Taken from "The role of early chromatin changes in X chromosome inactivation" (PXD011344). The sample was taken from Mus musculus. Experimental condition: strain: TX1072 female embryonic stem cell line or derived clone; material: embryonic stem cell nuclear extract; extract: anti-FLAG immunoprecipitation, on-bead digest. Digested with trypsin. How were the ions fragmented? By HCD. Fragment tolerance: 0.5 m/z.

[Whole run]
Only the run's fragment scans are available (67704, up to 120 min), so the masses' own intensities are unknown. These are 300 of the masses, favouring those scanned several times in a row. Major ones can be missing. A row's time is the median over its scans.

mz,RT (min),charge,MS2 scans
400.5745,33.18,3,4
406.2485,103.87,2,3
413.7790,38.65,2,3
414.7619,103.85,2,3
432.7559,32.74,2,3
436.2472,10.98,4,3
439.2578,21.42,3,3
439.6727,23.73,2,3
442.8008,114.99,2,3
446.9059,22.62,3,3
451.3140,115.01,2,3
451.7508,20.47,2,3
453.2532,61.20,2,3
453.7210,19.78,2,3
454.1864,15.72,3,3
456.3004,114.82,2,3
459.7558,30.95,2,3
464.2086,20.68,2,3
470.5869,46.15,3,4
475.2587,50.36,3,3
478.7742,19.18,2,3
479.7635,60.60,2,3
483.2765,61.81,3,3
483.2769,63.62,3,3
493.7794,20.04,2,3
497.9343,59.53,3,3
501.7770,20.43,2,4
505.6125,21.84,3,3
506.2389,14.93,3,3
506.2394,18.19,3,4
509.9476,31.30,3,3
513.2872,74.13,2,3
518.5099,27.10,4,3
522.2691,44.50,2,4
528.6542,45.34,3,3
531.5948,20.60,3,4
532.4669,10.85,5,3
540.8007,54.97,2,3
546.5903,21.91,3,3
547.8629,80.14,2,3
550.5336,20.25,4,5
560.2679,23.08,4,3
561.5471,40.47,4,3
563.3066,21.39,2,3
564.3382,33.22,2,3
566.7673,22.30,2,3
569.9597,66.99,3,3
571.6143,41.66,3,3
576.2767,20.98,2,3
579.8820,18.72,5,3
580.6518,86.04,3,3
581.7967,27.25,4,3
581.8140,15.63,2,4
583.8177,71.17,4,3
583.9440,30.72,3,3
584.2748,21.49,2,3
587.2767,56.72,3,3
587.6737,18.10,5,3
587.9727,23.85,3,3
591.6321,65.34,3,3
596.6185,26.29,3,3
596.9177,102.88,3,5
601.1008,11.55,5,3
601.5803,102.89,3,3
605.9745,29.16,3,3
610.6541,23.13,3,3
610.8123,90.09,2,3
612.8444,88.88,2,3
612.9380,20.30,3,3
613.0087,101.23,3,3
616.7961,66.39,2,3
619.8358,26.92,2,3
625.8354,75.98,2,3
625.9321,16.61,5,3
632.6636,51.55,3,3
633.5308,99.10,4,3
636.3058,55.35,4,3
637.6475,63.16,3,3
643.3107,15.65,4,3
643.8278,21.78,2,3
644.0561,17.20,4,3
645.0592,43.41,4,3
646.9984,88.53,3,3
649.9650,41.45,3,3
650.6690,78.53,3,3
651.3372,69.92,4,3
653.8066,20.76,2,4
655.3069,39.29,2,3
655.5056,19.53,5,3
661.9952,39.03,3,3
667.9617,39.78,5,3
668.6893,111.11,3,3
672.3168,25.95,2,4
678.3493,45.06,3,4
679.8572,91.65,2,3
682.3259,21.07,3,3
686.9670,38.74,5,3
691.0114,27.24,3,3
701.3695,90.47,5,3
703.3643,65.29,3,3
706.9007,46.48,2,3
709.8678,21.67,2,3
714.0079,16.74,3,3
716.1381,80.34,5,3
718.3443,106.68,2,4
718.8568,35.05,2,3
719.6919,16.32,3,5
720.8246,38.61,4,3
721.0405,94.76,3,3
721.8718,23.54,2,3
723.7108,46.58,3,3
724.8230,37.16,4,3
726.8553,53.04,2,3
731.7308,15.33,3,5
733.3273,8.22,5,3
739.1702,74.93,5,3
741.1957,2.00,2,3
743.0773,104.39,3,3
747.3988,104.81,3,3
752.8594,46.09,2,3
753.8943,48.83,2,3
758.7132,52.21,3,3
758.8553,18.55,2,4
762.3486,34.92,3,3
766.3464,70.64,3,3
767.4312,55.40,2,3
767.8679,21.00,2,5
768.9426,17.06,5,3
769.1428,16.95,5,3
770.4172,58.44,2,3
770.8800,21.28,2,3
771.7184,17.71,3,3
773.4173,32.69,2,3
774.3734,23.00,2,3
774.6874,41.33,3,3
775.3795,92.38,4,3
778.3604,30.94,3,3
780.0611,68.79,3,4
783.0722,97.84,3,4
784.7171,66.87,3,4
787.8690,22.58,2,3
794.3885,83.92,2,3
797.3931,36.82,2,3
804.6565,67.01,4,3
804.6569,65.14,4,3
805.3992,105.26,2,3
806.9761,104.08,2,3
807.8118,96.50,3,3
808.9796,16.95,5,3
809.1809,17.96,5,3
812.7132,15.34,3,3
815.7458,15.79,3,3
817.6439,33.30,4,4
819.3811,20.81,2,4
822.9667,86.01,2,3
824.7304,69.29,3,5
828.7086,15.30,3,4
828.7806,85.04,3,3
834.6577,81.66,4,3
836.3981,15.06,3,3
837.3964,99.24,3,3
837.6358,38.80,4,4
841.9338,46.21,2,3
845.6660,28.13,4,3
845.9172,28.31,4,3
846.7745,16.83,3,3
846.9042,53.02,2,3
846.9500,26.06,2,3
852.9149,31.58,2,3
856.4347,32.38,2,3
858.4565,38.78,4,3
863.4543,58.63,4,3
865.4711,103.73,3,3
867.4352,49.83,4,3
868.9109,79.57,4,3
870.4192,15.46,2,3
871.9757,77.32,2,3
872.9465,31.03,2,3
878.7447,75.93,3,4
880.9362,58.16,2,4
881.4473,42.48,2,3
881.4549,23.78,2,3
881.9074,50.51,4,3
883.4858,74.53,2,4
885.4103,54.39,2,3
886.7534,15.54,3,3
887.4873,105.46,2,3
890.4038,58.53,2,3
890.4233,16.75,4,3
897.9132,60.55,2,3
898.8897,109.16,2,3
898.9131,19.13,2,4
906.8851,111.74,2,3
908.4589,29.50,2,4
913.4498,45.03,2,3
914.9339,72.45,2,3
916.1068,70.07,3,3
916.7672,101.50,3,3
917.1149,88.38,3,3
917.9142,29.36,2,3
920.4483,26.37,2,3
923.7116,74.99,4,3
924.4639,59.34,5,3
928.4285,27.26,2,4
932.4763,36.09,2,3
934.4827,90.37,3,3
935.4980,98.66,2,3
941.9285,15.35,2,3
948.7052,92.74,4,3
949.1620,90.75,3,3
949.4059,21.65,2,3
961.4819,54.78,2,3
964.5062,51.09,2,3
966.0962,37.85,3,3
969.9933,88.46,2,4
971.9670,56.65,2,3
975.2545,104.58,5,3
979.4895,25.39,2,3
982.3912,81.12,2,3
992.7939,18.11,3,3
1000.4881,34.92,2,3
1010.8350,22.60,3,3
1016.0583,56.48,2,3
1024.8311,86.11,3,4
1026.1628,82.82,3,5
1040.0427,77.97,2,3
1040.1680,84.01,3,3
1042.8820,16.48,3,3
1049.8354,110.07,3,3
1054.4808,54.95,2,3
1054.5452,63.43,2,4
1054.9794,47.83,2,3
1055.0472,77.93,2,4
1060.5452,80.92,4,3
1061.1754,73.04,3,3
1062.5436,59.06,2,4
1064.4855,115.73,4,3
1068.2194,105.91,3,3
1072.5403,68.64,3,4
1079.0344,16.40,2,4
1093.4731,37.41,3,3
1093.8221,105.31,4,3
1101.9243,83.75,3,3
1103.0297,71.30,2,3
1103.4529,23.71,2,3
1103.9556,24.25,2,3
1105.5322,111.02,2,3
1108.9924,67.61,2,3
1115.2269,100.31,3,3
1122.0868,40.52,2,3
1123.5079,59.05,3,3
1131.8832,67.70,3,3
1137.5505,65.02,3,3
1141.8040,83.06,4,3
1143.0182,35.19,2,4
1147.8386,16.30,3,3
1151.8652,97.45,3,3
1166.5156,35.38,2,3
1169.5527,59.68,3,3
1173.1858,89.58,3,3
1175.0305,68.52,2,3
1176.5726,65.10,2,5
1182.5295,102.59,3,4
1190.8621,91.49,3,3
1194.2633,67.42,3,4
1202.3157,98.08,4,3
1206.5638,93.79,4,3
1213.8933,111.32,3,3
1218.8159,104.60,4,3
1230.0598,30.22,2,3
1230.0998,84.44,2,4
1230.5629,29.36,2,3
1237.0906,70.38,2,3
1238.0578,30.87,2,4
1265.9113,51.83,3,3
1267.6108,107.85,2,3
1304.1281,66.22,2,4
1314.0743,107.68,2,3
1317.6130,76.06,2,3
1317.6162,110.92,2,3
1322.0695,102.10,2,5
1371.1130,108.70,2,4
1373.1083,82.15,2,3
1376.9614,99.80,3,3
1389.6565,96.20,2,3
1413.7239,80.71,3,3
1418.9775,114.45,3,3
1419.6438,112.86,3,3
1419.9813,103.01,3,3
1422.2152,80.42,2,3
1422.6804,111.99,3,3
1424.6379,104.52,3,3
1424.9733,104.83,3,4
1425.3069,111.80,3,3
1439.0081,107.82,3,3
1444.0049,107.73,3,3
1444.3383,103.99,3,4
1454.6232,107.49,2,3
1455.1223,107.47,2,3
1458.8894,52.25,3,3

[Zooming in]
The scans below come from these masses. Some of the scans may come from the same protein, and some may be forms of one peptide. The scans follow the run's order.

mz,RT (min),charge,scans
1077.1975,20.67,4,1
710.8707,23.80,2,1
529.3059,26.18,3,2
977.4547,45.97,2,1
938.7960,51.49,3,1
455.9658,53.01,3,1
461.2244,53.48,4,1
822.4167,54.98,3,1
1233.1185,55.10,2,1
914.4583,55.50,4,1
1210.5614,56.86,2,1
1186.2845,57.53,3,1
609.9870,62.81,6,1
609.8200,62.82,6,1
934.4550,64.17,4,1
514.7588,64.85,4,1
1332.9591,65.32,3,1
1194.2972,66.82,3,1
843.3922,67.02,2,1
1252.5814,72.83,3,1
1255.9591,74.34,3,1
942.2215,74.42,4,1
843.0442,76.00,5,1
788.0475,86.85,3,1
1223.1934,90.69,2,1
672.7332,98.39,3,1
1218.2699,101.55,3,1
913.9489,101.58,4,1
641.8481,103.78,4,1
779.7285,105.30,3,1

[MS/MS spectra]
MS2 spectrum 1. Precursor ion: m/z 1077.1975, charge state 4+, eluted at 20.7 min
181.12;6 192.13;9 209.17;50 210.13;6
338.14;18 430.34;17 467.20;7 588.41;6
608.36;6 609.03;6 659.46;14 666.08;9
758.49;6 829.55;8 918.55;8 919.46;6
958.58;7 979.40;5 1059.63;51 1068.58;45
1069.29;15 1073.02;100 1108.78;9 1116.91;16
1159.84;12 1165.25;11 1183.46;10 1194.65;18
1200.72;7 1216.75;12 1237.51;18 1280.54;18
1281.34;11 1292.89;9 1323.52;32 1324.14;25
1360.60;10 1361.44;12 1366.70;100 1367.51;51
Peptide: AHEEEEEEEEENRDEEEGEATTEEDDKEEAVASAPSVK as its M+1 isotope - 0.50; else AHEEEEEEEEEN[Deamidated]RDEEEGEATTEEDDKEEAVASAPSVK - 0.25; else AHEEEEEEEEENR[Deamidated]DEEEGEATTEEDDKEEAVASAPSVK - 0.05
Source protein: Protein scribble homolog (Scrib, Q80U72), if the peptide is right
Fragment annotation (first sequence): b2 209.17; y35(3+) 1323.52; y25-18(2+) 1324.14; b3 338.14; y32(3+) 1194.65; y34(3+) 1280.54; y33(3+) 1237.51; y4 430.34; b28(3+) 1116.91; y7 659.46; b29(3+) 1159.84; b19(2+) 1165.25; b30(3+) 1183.46; y13(2+) 666.08; b34(3+) or b22-18(2+) 1292.89; y9 829.55; y10 958.58; b20(2+) 1200.72; b4 467.20; y8 758.49; y6 588.41; y12(2+) 608.36; a2 181.12; y27(3+) 979.40

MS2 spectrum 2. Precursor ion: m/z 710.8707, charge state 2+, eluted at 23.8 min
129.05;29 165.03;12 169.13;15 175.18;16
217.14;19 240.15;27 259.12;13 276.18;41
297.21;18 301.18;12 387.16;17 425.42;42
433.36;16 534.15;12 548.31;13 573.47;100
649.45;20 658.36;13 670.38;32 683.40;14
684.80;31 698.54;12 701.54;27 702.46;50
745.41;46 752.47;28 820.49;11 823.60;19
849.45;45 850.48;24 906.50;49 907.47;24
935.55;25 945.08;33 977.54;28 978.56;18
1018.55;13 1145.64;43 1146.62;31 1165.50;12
Peptide: FQPAAGPPPPGAASR - 0.90
Source protein: Mitogen-activated protein kinase kinase kinase 1 (Map3k1, P53349)
Fragment annotation: y13(2+) 573.47; y10 906.50; y9 849.45; y13 1145.64; y9(2+) 425.42; b2 276.18; y13+i 1146.62; y11 977.54; y8 752.47; y9+i 850.48; y10+i 907.47; y11+i 978.56; y4-17 387.16; y1 175.18; b2-17 259.12

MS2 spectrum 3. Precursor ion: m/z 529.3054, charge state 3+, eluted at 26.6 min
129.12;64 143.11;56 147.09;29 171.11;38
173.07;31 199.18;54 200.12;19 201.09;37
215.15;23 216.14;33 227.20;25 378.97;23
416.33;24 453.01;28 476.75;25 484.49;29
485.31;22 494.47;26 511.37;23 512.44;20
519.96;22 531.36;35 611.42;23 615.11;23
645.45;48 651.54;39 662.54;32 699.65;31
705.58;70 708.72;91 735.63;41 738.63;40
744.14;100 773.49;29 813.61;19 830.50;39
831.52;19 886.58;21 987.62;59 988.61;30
Peptide: VANTNVTLQALRGTK - 0.99
Source protein: Sal-like protein 4 (Sall4, Q8BX22)
Fragment annotation: y14(2+) 744.14; y13(2+) 708.72; y1-18 129.12; y9 987.62; a2 143.11; y6 645.45; y12(2+) 651.54; b2 171.11; y9+i 988.61; y7 773.49; y1 147.09; y9(2+) 494.47; y8 886.58; b8 813.61

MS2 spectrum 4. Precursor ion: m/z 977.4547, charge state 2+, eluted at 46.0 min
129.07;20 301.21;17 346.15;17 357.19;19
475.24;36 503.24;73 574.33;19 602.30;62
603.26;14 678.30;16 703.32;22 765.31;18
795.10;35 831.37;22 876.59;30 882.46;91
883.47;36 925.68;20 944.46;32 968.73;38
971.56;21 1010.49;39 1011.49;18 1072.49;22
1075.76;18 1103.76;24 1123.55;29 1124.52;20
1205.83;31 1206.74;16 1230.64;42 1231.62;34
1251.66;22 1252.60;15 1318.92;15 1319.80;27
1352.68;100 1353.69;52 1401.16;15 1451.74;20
Peptide: SDYHVTQLQPYFENGR - 0.99
Source protein: Rho GTPase-activating protein 32 (Arhgap32, Q811P8)
Fragment annotation: y11 1352.68; y7 882.46; b4 503.24; b5 602.30; y11+i 1353.69; y8 1010.49; precursor-18(2+) 968.73; y4 475.24; y7+i 883.47; y13(2+) 795.10; b8 944.46; y14(2+) 876.59; y9 1123.55; b7 831.37; y10 1251.66; b6 703.32; b9 1072.49; y12 1451.74; y9+i 1124.52; a5 574.33; y8+i 1011.49; y3 346.15; y10+i 1252.60; b5+i 603.26

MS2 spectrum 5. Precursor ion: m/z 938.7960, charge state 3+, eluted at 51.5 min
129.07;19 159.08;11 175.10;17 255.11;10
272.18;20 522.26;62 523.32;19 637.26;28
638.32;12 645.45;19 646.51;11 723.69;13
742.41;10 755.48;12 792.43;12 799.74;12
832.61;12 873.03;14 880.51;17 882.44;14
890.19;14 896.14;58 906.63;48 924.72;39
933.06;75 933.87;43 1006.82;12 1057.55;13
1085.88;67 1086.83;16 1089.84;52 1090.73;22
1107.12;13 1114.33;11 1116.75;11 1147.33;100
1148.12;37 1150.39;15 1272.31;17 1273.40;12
Peptide: ERMVEPENAVTITPLRPEDDYSPR - 0.90
Source protein: Protein scribble homolog (Scrib, Q80U72)
Fragment annotation: b20(2+) 1147.33; precursor-18(3+) 933.06; y19(2+) 1085.88; y4 522.26; y23(3+) 896.14; b19(2+) 1089.84; y16-18(2+) 906.63; y5 637.26; y2 272.18; b17(3+) or b5 645.45; y4+i 523.32; b22(2+) 1272.31; y1 175.10; y20(2+) 1150.39; y12(2+) 723.69; y5+i 638.32; b6 742.41; y2-17 255.11

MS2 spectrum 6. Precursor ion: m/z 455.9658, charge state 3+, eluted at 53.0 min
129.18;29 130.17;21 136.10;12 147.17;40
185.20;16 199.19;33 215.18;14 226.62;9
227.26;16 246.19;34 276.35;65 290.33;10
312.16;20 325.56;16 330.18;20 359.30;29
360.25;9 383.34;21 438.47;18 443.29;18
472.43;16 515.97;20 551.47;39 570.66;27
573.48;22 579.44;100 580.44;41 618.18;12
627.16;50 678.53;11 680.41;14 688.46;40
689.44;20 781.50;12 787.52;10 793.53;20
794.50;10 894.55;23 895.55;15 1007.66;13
Peptide: LLRPVVDTILVK - 0.99
Source protein: Mitogen-activated protein kinase kinase kinase 1 (Map3k1, P53349)
Fragment annotation: b5 579.44; y11(2+) 627.16; b5+i 580.44; y6 688.46; y1 147.17; a5 551.47; y2 246.19; a2 199.19; y3 359.30; y1-18 129.18; y10(2+) 570.66; b8 894.55; y5 573.48; b3 383.34; b7 793.53; y6+i 689.44; y4 472.43; b2 227.26; b8+i 895.55; b9 1007.66; b6 678.53; b5(2+) 290.33; b7+i 794.50; y7 787.52; y3+i 360.25

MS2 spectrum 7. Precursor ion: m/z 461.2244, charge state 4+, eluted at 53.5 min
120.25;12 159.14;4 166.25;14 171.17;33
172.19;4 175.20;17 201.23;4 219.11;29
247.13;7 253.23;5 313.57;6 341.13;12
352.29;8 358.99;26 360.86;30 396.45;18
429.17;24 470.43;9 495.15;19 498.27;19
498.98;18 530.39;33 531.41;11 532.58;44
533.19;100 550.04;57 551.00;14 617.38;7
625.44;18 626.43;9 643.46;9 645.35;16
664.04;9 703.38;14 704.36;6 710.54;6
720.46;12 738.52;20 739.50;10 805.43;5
Peptide: DMIREVCGFAPYERR - 0.99
Source protein: Large ribosomal subunit protein eL36 (Rpl36, P47964)
Fragment annotation: y9(2+) 550.04; y13(3+) 532.58; a2 219.11; y12(3+) 495.15; y8(2+) or b4-18 498.27; y6(2+) 396.45; y1 175.20; b5 645.35; y2(2+) 166.25; y5-17 703.38; Imm-F 120.25; y5 720.46; y11(2+) 664.04; b2 247.13; a5 617.38; y7(3+) 313.57; y5-17+i 704.36

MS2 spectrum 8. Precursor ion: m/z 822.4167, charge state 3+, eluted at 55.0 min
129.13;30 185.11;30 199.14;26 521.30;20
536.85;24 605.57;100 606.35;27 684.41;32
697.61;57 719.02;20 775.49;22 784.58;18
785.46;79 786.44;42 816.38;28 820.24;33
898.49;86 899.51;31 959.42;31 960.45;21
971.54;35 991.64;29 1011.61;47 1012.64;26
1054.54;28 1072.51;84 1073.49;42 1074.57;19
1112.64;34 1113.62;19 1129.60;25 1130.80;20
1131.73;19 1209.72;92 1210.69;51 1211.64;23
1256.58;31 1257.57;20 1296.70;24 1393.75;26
Peptide: IPSKDEDADTPSPTLLTYSSSLK - 0.90
Source protein: Ladinin-1 (Lad1, P57016)
Fragment annotation: y11(2+) 605.57; y11 1209.72; y8 898.49; b10 1072.51; y7 785.46; y13(2+) 697.61; y11+i 1210.69; y9 1011.61; b10+i 1073.49; y7+i 786.44; b9 971.54; y10 1112.64; y6 684.41; b12 1256.58; y8+i 899.51; y1-18 129.13; precursor-18(3+) 816.38; b10-18 1054.54; y13 1393.75; y9+i 1012.64; y12 1296.70; b10(2+) 536.85; b15-18(2+) 775.49; b12+i 1257.57; y5 521.30; b14-18(2+) 719.02; y10+i 1113.62; b15(2+) 784.58

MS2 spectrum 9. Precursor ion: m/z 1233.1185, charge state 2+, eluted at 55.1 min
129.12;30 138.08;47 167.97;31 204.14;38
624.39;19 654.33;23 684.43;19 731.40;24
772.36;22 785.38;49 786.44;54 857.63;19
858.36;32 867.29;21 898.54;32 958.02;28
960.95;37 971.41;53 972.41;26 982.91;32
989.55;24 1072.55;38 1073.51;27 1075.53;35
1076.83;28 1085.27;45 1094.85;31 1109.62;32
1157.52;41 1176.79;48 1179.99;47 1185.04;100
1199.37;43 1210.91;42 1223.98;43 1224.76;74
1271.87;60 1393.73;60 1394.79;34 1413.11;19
Same neutral mass as scan 8, in a different charge state and at about the same time. Shared peaks include scan 8's b9, b10, y6, y8 and y13.
Peptide: IPSKDEDADTPSPTLLTYSSSLK - 0.90
Source protein: Ladinin-1 (Lad1, P57016)
Fragment annotation: y13 1393.73; b9 971.41; y7 or b7 785.38; y22(2+) 1176.79; precursor-18(2+) 1223.98; b10 1072.55; y13+i 1394.79; y8 898.54; y1-18 129.12; b10+i 1073.51; b9+i 972.41; y6 684.43

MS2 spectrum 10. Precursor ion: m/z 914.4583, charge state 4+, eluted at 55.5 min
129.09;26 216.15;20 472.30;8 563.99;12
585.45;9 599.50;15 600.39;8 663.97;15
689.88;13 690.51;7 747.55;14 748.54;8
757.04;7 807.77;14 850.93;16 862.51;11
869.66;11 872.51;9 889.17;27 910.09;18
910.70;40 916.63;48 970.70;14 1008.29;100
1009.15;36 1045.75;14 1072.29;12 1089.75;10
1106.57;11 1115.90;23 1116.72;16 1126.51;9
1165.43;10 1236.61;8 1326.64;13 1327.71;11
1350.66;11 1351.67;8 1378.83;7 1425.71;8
Peptide: SVERLPSVEEAEVSKPSPPASKDEDEDFQAILR - 0.99
Source protein: Ladinin-1 (Lad1, P57016)
Fragment annotation: y18(2+) 1008.29; b25(3+) 889.17; y20(2+) 1115.90; precursor-18(4+) 910.09; b11(2+) 599.50; b12(2+) 663.97; b23(3+) 807.77; y6 747.55; b20(2+) 1045.75; b12 1326.64; b10(2+) 563.99; y19(2+) 1072.29; y9 1106.57; y11 1350.66; y7 862.51; b16(2+) 869.66; b12+i 1327.71; y21(2+) 1165.43; b10 1126.51; b5 585.45; y5 600.39; b4 or y4 472.30; y6+i 748.54; b13 1425.71; y11+i 1351.67; b14(2+) 757.04

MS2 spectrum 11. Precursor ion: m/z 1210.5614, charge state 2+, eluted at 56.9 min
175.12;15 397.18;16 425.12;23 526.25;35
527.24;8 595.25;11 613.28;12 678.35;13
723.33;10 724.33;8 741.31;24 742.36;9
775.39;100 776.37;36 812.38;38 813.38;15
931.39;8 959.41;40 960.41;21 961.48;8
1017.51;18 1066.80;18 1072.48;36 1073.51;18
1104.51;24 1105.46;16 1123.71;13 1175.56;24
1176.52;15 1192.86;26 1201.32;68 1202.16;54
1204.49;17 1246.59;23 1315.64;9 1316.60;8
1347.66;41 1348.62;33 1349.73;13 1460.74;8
Peptide: [Carbamyl]-MNHTSQAFITAASGGQPPNYER - 0.70
Source protein: Interferon-induced transmembrane protein 3 (Ifitm3, Q9CQW9), if the peptide is right
Fragment annotation: y6 775.39; precursor-18(2+) 1201.32; y13 1347.66; y6+i 776.37; y13+i 1348.62; y10 1104.51; y11 1175.56; y12 1246.59; b8 or y8 960.41; y20(2+) 1066.80; b9 1073.51; y9 1017.51; y10+i 1105.46; y1 or b1 175.12; y11+i 1176.52; b7 813.38; y5 678.35; y21(2+) or b21(2+) 1123.71; y14 1460.74; b4 527.24

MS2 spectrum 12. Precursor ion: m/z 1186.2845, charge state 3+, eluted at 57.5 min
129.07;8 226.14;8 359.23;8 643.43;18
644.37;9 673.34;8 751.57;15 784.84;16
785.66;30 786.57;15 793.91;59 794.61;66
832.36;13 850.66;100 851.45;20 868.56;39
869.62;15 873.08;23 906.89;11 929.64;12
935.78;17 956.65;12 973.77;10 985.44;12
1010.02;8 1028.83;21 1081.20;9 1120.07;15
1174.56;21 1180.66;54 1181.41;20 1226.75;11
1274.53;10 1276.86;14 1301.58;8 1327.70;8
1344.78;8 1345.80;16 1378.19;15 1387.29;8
Peptide: LSASSEDISDRLAGVSVGLPSSTTTEQPKPAVQTK - 0.90
Source protein: Mitogen-activated protein kinase kinase kinase 1 (Map3k1, P53349)
Fragment annotation: y16(2+) 850.66; b16(2+) 794.61; precursor-18(3+) 1180.66; y8 868.56; b18(2+) 873.08; y20(2+) 1028.83; y6 643.43; y18(2+) 935.78; y33(3+) 1120.07; y27(2+) 1378.19; b15(2+) 751.57; y8+i 869.62; y25(2+) 1276.86; y19(2+) 985.44; y28(3+) 956.65; b19(2+) 929.64; y17(2+) 906.89; y11 1226.75; b12 1274.53; y6+i 644.37; y12 or b13-18 1327.70; b4 359.23; b13(2+) or b7-17 673.34; y1-18 129.07

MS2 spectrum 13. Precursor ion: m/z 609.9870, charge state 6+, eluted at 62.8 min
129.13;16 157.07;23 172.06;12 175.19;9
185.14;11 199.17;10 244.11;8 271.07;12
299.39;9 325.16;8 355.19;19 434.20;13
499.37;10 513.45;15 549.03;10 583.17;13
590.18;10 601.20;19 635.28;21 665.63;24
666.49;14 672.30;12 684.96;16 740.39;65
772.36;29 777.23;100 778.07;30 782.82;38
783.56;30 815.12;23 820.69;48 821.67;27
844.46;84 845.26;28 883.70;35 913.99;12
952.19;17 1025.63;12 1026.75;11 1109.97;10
Peptide: VGDKLLEVNGVALQDAEHHEAVEALRGAGAAVQMR as its M+1 isotope - 0.85
Source protein: Protein scribble homolog (Scrib, Q80U72)
Fragment annotation: y24(3+) 844.46; y21(3+) 740.39; y23(3+) 820.69; y22(3+) 782.82; y17(2+) 883.70; y13(2+) 665.63; y16(2+) 815.12; b2 157.07; y18(3+) 635.28; y18(2+) 952.19; a2 129.13; b10(2+) or b5 513.45; y3 434.20; b10 1025.63; y21(2+) 1109.97; y1 175.19; a3 244.11

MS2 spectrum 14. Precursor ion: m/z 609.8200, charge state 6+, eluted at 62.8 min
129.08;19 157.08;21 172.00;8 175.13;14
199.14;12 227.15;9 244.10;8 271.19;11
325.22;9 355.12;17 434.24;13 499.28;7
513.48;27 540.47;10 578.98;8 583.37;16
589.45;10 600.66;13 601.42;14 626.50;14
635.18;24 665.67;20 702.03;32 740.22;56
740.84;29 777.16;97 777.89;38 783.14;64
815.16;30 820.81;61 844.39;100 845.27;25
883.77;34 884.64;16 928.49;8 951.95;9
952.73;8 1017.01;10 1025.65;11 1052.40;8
Peptide: VGDKLLEVNGVALQDAEHHEAVEALRGAGAAVQMR - 0.99
Source protein: Protein scribble homolog (Scrib, Q80U72)
Fragment annotation: y24(3+) 844.39; y22(3+) 783.14; y23(3+) 820.81; y21(3+) 740.22; y17(2+) 883.77; y20(3+) 702.03; y16(2+) 815.16; b10(2+) 513.48; y18(3+) 635.18; b2 157.08; y13(2+) 665.67; a2 129.08; b6 626.50; y1 175.13; y3 434.24; b10 1025.65; y17(3+) or b12-18(2+) 589.45; y19(2+) 1017.01; y18(2+) 951.95; y20(2+) 1052.40; a3 244.10

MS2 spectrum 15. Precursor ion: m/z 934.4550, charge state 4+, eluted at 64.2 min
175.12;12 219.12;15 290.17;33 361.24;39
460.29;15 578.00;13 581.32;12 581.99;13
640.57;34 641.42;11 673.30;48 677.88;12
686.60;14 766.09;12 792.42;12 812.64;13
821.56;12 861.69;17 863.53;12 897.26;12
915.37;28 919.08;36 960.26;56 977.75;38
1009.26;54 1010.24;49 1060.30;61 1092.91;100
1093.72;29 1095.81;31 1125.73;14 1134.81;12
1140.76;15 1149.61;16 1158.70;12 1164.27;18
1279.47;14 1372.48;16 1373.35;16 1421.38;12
Peptide: AFAAVPTVHPPENSATQPPTPGPAAS[Phospho]PEQLSFRER - 0.70; else AFAAVPTVHPPENSATQPPT[Phospho]PGPAASPEQLSFRER - 0.05
Localization is not certain.
Source protein: Protein scribble homolog (Scrib, Q80U72), if the peptide is right
Fragment annotation (first sequence): y30(3+) or y31-98(3+) 1092.91; y29(3+) 1060.30; y18-98(2+) or y17(2+) 960.26; y18(2+) 1009.26; y18(3+) 673.30; b4 361.24; y17(3+) or y18-98(3+) 640.57; b3 290.17; y26-98(3+) or y25(3+) 915.37; y15(2+) 861.69; y26-98(2+) or y25(2+) 1372.48; y32(3+) 1149.61; y3 or b5 460.29; b2 219.12; y31(3+) 1125.73; y15-98(2+) 812.64; y26(2+) 1421.38; y1 175.12; y9(2+) 581.32

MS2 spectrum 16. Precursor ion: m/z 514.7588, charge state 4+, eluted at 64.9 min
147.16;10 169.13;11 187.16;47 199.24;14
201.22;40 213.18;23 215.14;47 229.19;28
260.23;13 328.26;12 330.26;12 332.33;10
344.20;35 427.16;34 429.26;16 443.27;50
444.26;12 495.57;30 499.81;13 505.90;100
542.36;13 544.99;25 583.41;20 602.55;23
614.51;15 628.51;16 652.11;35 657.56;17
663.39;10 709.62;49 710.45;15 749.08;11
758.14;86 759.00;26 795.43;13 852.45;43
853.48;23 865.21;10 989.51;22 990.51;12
Peptide: VDIDVPDVDVHGPDWHLK - 0.99
Source protein: AHNAK nucleoprotein (Ahnak, E9Q616)
Fragment annotation: y13(3+) 505.90; y13(2+) 758.14; b4 443.27; y12(2+) 709.62; b2 215.14; a2 187.16; y7 852.45; y11(2+) 652.11; y8(2+) 495.57; y9(2+) 544.99; y10(2+) 602.55; y8 989.51; y4 583.41; y3(2+) 199.24; y6 795.43; b5 542.36; y2 260.23; y8+i 990.51; b4+i 444.26; b3 328.26; y13-18(2+) 749.08; y15(2+) 865.21; y1 147.16

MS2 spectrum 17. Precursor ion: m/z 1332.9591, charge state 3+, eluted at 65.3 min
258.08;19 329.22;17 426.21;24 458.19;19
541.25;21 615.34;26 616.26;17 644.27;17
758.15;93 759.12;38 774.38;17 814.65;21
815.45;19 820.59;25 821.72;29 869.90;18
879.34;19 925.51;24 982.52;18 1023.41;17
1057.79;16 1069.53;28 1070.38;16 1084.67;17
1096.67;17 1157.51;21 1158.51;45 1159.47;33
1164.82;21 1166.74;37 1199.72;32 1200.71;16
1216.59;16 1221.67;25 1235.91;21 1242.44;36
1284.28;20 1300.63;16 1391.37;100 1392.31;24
Peptide: EAQETCEPEAQPLEQGAAEEVELPGTEERPVLSSQ[Deamidated]SK - 0.50; else EAQETCEPEAQPLEQ[Deamidated]GAAEEVELPGTEERPVLSSQSK - 0.15
Localization is not certain.
Source protein: Rho GTPase-activating protein 32 (Arhgap32, Q811P8), if the peptide is right
Fragment annotation (first sequence): y26(2+) 1391.37; y30(3+) 1069.53; y23(2+) 1221.67; y22(2+) 1157.51; b5-18 541.25; b4 458.19; b6-18 644.27; b3 329.22; b7-17 774.38; y20-18(2+) 1084.67; b11 1216.59

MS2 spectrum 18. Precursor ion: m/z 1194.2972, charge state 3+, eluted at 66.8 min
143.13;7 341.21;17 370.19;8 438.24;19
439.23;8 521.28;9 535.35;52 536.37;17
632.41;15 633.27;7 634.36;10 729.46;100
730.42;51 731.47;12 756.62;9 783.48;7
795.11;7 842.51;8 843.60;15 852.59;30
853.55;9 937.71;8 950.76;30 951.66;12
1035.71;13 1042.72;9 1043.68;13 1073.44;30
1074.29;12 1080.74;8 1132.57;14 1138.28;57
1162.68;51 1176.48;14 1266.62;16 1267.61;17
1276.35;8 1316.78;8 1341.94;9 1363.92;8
Peptide: AVPSGQSQTGAVTHDPPQDPVPVSSVSLIPPPPPPK - 0.90
Source protein: Rho GTPase-activating protein 32 (Arhgap32, Q811P8)
Fragment annotation: y7 729.46; y5 535.35; y7+i 730.42; y21(2+) 1073.44; y4 438.24; y3 341.21; y5+i 536.37; y6 632.41; b21(2+) 1035.71; y10 1042.72; y15(2+) 756.62; y4+i 439.23; y8 842.51; a2 143.13; y6+i 633.27

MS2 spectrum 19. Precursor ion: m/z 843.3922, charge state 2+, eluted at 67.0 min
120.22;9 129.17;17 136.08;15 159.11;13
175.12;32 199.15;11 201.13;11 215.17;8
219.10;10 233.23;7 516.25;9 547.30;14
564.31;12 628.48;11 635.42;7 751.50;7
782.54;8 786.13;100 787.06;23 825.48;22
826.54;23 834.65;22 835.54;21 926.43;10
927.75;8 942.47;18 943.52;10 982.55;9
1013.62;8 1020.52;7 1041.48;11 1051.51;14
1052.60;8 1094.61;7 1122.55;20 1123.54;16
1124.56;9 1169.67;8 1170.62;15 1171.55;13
Peptide: DMIREVCGFAPYER - 0.99
Source protein: Large ribosomal subunit protein eL36 (Rpl36, P47964)
Fragment annotation: y13(2+) 786.13; y1 175.12; precursor-18(2+) 834.65; b10 1122.55; y8 942.47; b10+i 1123.54; y10 1170.62; Imm-Y 136.08; b9 1051.51; y4-17 547.30; y10+i 1171.55; y4 564.31; y9 1041.48; y8+i 943.52; a2 219.10; Imm-F 120.22; b4 516.25; y6 782.54; b9+i 1052.60; a10 1094.61; y5 635.42

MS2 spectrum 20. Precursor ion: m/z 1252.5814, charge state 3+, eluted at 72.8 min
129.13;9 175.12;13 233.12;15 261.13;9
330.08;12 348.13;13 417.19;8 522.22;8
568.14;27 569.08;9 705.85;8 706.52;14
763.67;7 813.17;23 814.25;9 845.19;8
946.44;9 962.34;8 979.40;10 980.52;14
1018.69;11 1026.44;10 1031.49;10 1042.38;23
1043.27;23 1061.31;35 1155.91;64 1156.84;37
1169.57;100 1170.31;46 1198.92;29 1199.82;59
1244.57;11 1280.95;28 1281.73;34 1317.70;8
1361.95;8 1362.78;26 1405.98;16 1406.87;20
Peptide: YSPYSSSSSSYYSPEGALCDVDAYGTVQLRPLHR - 0.90
Source protein: Rho GTPase-activating protein 32 (Arhgap32, Q811P8)
Fragment annotation: y32(3+) 1169.57; y21(2+) 1155.91; b24-18(2+) 1281.73; y23(2+) 1280.95; y14(2+) 813.17; y19(2+) 1042.38; y25(2+) 1405.98; b2-18 233.12; y1 175.12; b3 348.13; b3-18 330.08; y8 1018.69; b9 946.44; y12(2+) 705.85; y24(2+) 1361.95; y4 522.22; y13(2+) 763.67

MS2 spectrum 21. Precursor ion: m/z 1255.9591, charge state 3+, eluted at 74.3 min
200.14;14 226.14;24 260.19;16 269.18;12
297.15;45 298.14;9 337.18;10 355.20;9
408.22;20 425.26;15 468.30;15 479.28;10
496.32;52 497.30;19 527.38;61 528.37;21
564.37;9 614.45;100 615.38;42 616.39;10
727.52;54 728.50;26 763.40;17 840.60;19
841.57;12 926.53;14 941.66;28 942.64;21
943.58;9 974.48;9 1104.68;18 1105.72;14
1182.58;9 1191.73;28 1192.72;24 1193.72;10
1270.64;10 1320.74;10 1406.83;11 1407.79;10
Peptide: AQPGAAPGLYQQSAEGSSGQSTATNSQSYTIISPAVLK - 0.90
Source protein: RNA-binding protein 10 (Rbm10, Q99KG3)
Fragment annotation: y6 614.45; y5 527.38; y7 727.52; b6 496.32; b3 297.15; y6+i 615.38; y9 941.66; y11 1191.73; y7+i 728.50; y11+i 1192.72; y5+i 528.37; y9+i 942.64; b5-17 408.22; b6+i 497.30; y8 840.60; y10 1104.68; b9 763.40; y2 260.19; b5 425.26; a6 468.30; y10+i 1105.72; b10 926.53; b2 200.14; y8+i 841.57; a3 269.18; y13 1406.83; y13+i 1407.79; b4-17 337.18; b6-17 479.28; b12 1182.58

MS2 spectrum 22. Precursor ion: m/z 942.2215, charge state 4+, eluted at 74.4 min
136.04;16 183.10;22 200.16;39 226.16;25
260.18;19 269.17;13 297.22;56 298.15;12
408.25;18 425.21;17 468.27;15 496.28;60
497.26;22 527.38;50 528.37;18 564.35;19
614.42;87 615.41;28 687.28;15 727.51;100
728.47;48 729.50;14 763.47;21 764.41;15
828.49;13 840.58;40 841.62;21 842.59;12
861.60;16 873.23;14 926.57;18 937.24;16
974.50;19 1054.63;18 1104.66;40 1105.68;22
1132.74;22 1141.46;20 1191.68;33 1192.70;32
The same neutral mass as scan 21, in a different charge state and at about the same time. Recurring here: scan 21's b10, y2, y5, y6, y7, y8, y10 and y11.
Peptide: AQPGAAPGLYQQSAEGSSGQSTATNSQSYTIISPAVLK - 0.90
Source protein: RNA-binding protein 10 (Rbm10, Q99KG3)
Fragment annotation: y7 727.51; y6 614.42; b6 496.28; b3 297.22; y5 527.38; y7+i 728.47; y8 840.58; y10 1104.66; b2 200.16; y11 1191.68; y6+i 615.41; b2-17 183.10; b6+i 497.26; y10+i 1105.68; b9 763.47; y8+i 841.62; y2 260.18; b10 926.57; b11 1054.63; b5-17 408.25; y5+i 528.37; b5 425.21; Imm-Y 136.04; a6 468.27; a3 269.17

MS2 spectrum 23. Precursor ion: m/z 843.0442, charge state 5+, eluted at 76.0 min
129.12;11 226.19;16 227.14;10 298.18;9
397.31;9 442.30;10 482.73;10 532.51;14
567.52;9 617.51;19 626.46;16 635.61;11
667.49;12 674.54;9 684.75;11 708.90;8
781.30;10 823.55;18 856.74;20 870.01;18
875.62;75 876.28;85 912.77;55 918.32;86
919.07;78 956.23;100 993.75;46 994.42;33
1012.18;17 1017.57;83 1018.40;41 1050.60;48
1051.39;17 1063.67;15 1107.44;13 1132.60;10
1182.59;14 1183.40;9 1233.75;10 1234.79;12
Peptide: ISKLPQPEAVVALLQGVQTDREGPTAGWHNGPHTPWAPR - 0.90
Source protein: Protein scribble homolog (Scrib, Q80U72)
Fragment annotation: y26(3+) 956.23; y25(3+) 918.32; y28(3+) 1017.57; y24(3+) or b8-18 875.62; y29(3+) 1050.60; y27(3+) 993.75; y23(3+) 856.74; b12(2+) 617.51; y5 626.46; b10 1063.67; b10(2+) 532.51; y33(3+) 1182.59; y22(2+) 1234.79; b6 667.49; y11(2+) 635.61; b4 442.30; b12 1233.75; y10 1132.60; b9(2+) 482.73; y19(3+) 708.90

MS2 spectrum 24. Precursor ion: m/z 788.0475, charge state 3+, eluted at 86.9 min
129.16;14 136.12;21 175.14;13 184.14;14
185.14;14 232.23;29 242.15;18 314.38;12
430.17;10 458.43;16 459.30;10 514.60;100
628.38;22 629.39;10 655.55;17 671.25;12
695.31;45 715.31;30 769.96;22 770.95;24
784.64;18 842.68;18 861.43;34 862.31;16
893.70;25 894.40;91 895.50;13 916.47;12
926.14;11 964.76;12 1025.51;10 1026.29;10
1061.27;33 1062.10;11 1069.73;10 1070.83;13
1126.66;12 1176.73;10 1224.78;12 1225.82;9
Peptide: CPTVDIDT[Phospho]PDVNIEVPEGKLK - 0.55; else CPT[Phospho]VDIDTPDVNIEVPEGKLK - 0.20
Localization is not certain.
Source protein: AHNAK nucleoprotein (Ahnak, E9Q616), if the peptide is right
Fragment annotation (first sequence): b16(2+) 894.40; y2-18 242.15; y1-18 129.16; y6 or y12(2+) 671.25; y10 1126.66

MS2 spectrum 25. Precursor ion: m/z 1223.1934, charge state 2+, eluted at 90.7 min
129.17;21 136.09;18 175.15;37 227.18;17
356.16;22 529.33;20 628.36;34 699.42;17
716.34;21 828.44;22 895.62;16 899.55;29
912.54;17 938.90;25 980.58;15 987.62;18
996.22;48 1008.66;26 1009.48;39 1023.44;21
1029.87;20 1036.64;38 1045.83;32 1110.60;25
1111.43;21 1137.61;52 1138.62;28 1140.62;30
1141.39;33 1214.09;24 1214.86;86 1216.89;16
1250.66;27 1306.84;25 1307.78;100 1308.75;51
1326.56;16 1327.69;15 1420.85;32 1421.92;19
Peptide: LLEVNQQSLLGLTHAEAVQLLR - 0.99
Source protein: Protein scribble homolog (Scrib, Q80U72)
Fragment annotation: y12 1307.78; y10 1137.61; y18(2+) 996.22; y9 1036.64; y1 175.15; y5 628.36; y19(2+) 1045.83; y13 1420.85; y8 899.55; b10 1138.62; y11 1250.66; b9-17 1008.66; a10 1110.60; y17(2+) 938.90; precursor-18(2+) 1214.09; y7 828.44; b3 356.16; y4 529.33; y13+i 1421.92; b2 227.18; b8 912.54; y6 699.42

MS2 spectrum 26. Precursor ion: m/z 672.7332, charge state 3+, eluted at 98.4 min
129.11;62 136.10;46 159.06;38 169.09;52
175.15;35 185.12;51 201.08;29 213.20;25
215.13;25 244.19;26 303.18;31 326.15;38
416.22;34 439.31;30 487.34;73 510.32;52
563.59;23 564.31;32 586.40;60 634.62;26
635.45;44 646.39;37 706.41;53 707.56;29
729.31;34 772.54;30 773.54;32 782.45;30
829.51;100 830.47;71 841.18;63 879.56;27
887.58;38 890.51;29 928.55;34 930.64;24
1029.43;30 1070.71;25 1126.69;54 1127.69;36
Peptide: LAPVPLDLAPTVGVSVALQR - 0.99
Source protein: Centrosomal protein of 120 kDa (Cep120, Q7TSG1)
Fragment annotation: y8 829.51; y4 487.34; y5 586.40; y11 1126.69; b7 706.41; b2 185.12; y11+i 1127.69; y1 175.15; y9 928.55; y3 416.22; y11(2+) 564.31; y2 303.18; y7 772.54; b7+i 707.56; b9 890.51; y4(2+) 244.19; b11-18 1070.71

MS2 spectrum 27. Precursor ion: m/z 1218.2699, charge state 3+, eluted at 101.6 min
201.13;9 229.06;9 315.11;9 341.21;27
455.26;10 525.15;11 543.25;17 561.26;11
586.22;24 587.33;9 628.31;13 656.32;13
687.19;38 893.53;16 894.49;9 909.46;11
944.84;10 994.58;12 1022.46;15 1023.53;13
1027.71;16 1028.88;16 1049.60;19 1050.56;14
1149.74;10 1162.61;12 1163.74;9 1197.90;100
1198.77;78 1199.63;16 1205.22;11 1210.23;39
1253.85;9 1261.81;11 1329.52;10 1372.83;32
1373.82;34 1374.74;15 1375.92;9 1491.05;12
Peptide: DLMGGSLPNDMQPGPSPESEAGLPLLGVGMIHNPPK - 0.90
Source protein: Sal-like protein 4 (Sall4, Q8BX22)
Fragment annotation: y24(2+) 1197.90; y13(2+) 687.19; y13+i 1373.82; y13 1372.83; y3 341.21; y10 1049.60; b6-18 543.25; y8 893.53; y10+i 1050.56; b7-18 656.32; y11 1162.61; b6 561.26; y25(2+) 1261.81; y4 455.26; b2 229.06; a2 201.13; y8+i 894.49; y11+i 1163.74

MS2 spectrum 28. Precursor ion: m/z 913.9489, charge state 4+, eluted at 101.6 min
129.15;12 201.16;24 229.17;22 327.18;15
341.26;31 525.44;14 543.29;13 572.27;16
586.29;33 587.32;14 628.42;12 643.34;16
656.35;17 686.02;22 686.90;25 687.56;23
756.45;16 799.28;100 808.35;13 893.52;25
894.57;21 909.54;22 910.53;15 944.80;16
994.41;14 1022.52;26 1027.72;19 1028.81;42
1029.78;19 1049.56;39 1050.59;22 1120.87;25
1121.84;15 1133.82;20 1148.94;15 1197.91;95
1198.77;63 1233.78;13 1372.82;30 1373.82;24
The same neutral mass as scan 27, at another charge and at about the same time. Recurring here: scan 27's b2, y3, y8, y10, y13, y13(2+) and y24(2+).
Peptide: DLMGGSLPNDMQPGPSPESEAGLPLLGVGMIHNPPK - 0.90
Source protein: Sal-like protein 4 (Sall4, Q8BX22)
Fragment annotation: y24(2+) 1197.91; y20(2+) 1028.81; y10 1049.56; y3 341.26; y13 1372.82; y13(2+) 686.90; y8 893.52; y22(2+) 1120.87; a2 201.16; y13+i 1373.82; y20(3+) 686.02; y10+i 1050.59; b2 229.17; precursor-18(4+) 909.54; b7-18 656.35; y23(2+) 1148.94; y10(2+) 525.44; b6-18 543.29; y1-18 129.15

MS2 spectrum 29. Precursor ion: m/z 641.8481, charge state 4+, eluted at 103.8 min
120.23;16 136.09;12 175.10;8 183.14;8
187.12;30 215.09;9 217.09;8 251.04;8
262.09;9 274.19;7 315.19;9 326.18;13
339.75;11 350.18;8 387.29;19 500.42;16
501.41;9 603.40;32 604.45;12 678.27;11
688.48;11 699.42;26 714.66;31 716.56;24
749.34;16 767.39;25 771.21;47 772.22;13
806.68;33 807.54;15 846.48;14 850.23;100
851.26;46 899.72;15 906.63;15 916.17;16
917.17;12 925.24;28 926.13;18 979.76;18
Peptide: EATHQEAVSALLRPCLELCLLVR - 0.99
Source protein: Protein scribble homolog (Scrib, Q80U72)
Fragment annotation: y15(2+) 850.23; y13(2+) 771.21; y14(2+) 806.68; y5 603.40; y12(2+) 714.66; b17(2+) 925.24; y6-17 699.42; b7 767.39; y6 716.56; y3 387.29; y4 500.42; b7-18 749.34; b17-18(2+) 916.17; y16(2+) 899.72; y5+i 604.45; b6-18 678.27; y1 175.10; b2-18 183.14

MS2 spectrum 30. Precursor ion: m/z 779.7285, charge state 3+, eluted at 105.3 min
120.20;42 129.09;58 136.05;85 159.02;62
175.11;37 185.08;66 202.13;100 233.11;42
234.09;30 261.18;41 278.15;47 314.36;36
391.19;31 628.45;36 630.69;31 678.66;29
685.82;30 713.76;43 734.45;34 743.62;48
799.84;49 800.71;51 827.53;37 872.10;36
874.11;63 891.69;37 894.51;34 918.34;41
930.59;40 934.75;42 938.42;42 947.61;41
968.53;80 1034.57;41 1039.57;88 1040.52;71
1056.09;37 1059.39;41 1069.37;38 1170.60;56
Peptide: SNYNLFIEWMAGGSVAHLLSK - 0.90
Source protein: Mitogen-activated protein kinase kinase kinase 1 (Map3k1, P53349)
Fragment annotation: b2 202.13; y11 1039.57; Imm-Y 136.05; y10 968.53; y11+i 1040.52; Imm-W 159.02; y1-18 129.09; y12 1170.60; y15(2+) 799.84; y14(2+) 743.62; b12(2+) 713.76; Imm-F 120.20; y12(3+) 391.19; y13(2+) 678.66

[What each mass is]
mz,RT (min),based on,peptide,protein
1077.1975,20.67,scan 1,AHEEEEEEEEENRDEEEGEATTEEDDKEEAVASAPSVK as its M+1 isotope (uncertain),"Scrib, if the peptide is right"
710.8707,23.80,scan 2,FQPAAGPPPPGAASR,Map3k1
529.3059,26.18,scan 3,VANTNVTLQALRGTK,Sall4
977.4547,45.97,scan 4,SDYHVTQLQPYFENGR,Arhgap32
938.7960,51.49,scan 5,ERMVEPENAVTITPLRPEDDYSPR,Scrib
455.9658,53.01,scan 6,LLRPVVDTILVK,Map3k1
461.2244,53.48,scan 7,DMIREVCGFAPYERR,Rpl36
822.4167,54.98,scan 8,IPSKDEDADTPSPTLLTYSSSLK,Lad1
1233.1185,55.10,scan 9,IPSKDEDADTPSPTLLTYSSSLK,Lad1
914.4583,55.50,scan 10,SVERLPSVEEAEVSKPSPPASKDEDEDFQAILR,Lad1
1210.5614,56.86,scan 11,[Carbamyl]-MNHTSQAFITAASGGQPPNYER (uncertain),"Ifitm3, if the peptide is right"
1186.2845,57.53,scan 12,LSASSEDISDRLAGVSVGLPSSTTTEQPKPAVQTK,Map3k1
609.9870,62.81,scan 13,VGDKLLEVNGVALQDAEHHEAVEALRGAGAAVQMR as its M+1 isotope,Scrib
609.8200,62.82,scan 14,VGDKLLEVNGVALQDAEHHEAVEALRGAGAAVQMR,Scrib
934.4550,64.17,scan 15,AFAAVPTVHPPENSATQPPTPGPAAS[Phospho]PEQLSFRER (uncertain),"Scrib, if the peptide is right"
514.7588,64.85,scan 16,VDIDVPDVDVHGPDWHLK,Ahnak
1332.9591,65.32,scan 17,EAQETCEPEAQPLEQGAAEEVELPGTEERPVLSSQ[Deamidated]SK (uncertain),"Arhgap32, if the peptide is right"
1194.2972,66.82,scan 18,AVPSGQSQTGAVTHDPPQDPVPVSSVSLIPPPPPPK,Arhgap32
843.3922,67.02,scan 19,DMIREVCGFAPYER,Rpl36
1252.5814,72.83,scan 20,YSPYSSSSSSYYSPEGALCDVDAYGTVQLRPLHR,Arhgap32
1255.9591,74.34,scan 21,AQPGAAPGLYQQSAEGSSGQSTATNSQSYTIISPAVLK,Rbm10
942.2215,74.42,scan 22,AQPGAAPGLYQQSAEGSSGQSTATNSQSYTIISPAVLK,Rbm10
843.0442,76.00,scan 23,ISKLPQPEAVVALLQGVQTDREGPTAGWHNGPHTPWAPR,Scrib
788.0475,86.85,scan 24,CPTVDIDT[Phospho]PDVNIEVPEGKLK (uncertain),"Ahnak, if the peptide is right"
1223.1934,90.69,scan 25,LLEVNQQSLLGLTHAEAVQLLR,Scrib
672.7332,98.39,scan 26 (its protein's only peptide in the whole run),LAPVPLDLAPTVGVSVALQR,Cep120 (rests on one peptide)
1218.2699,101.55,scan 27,DLMGGSLPNDMQPGPSPESEAGLPLLGVGMIHNPPK,Sall4
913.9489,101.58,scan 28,DLMGGSLPNDMQPGPSPESEAGLPLLGVGMIHNPPK,Sall4
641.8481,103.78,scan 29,EATHQEAVSALLRPCLELCLLVR,Scrib
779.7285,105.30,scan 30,SNYNLFIEWMAGGSVAHLLSK,Map3k1

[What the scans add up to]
- Scans 2, 6, 12 and 30: 4 peptides of Mitogen-activated protein kinase kinase kinase 1 (Map3k1, P53349). These scans cover residues 110-124, 675-686, 912-946 and 1298-1318 of its 1493 residues.
- Scans 3, 27 and 28: 2 peptides of Sal-like protein 4 (Sall4, Q8BX22). These scans cover residues 171-185 and 504-539 of its 1067 residues.
- Scans 4, 18 and 20: 3 peptides of Rho GTPase-activating protein 32 (Arhgap32, Q811P8). These scans cover residues 1004-1039, 1633-1648 and 1653-1686 of its 2089 residues. Scan 17 may belong here too.
- Scans 5, 13, 14, 23, 25 and 29: 5 peptides of Protein scribble homolog (Scrib, Q80U72). These scans cover residues 615-653, 762-796, 800-823, 1054-1076 and 1143-1164 of its 1665 residues. Scans 1 and 15 may belong here too.
- Scans 7 and 19: 2 peptides of Large ribosomal subunit protein eL36 (Rpl36, P47964). These scans cover residues 42-56 of its 105 residues.
- Scans 8, 9 and 10: 2 peptides of Ladinin-1 (Lad1, P57016). These scans cover residues 56-88 and 356-378 of its 528 residues.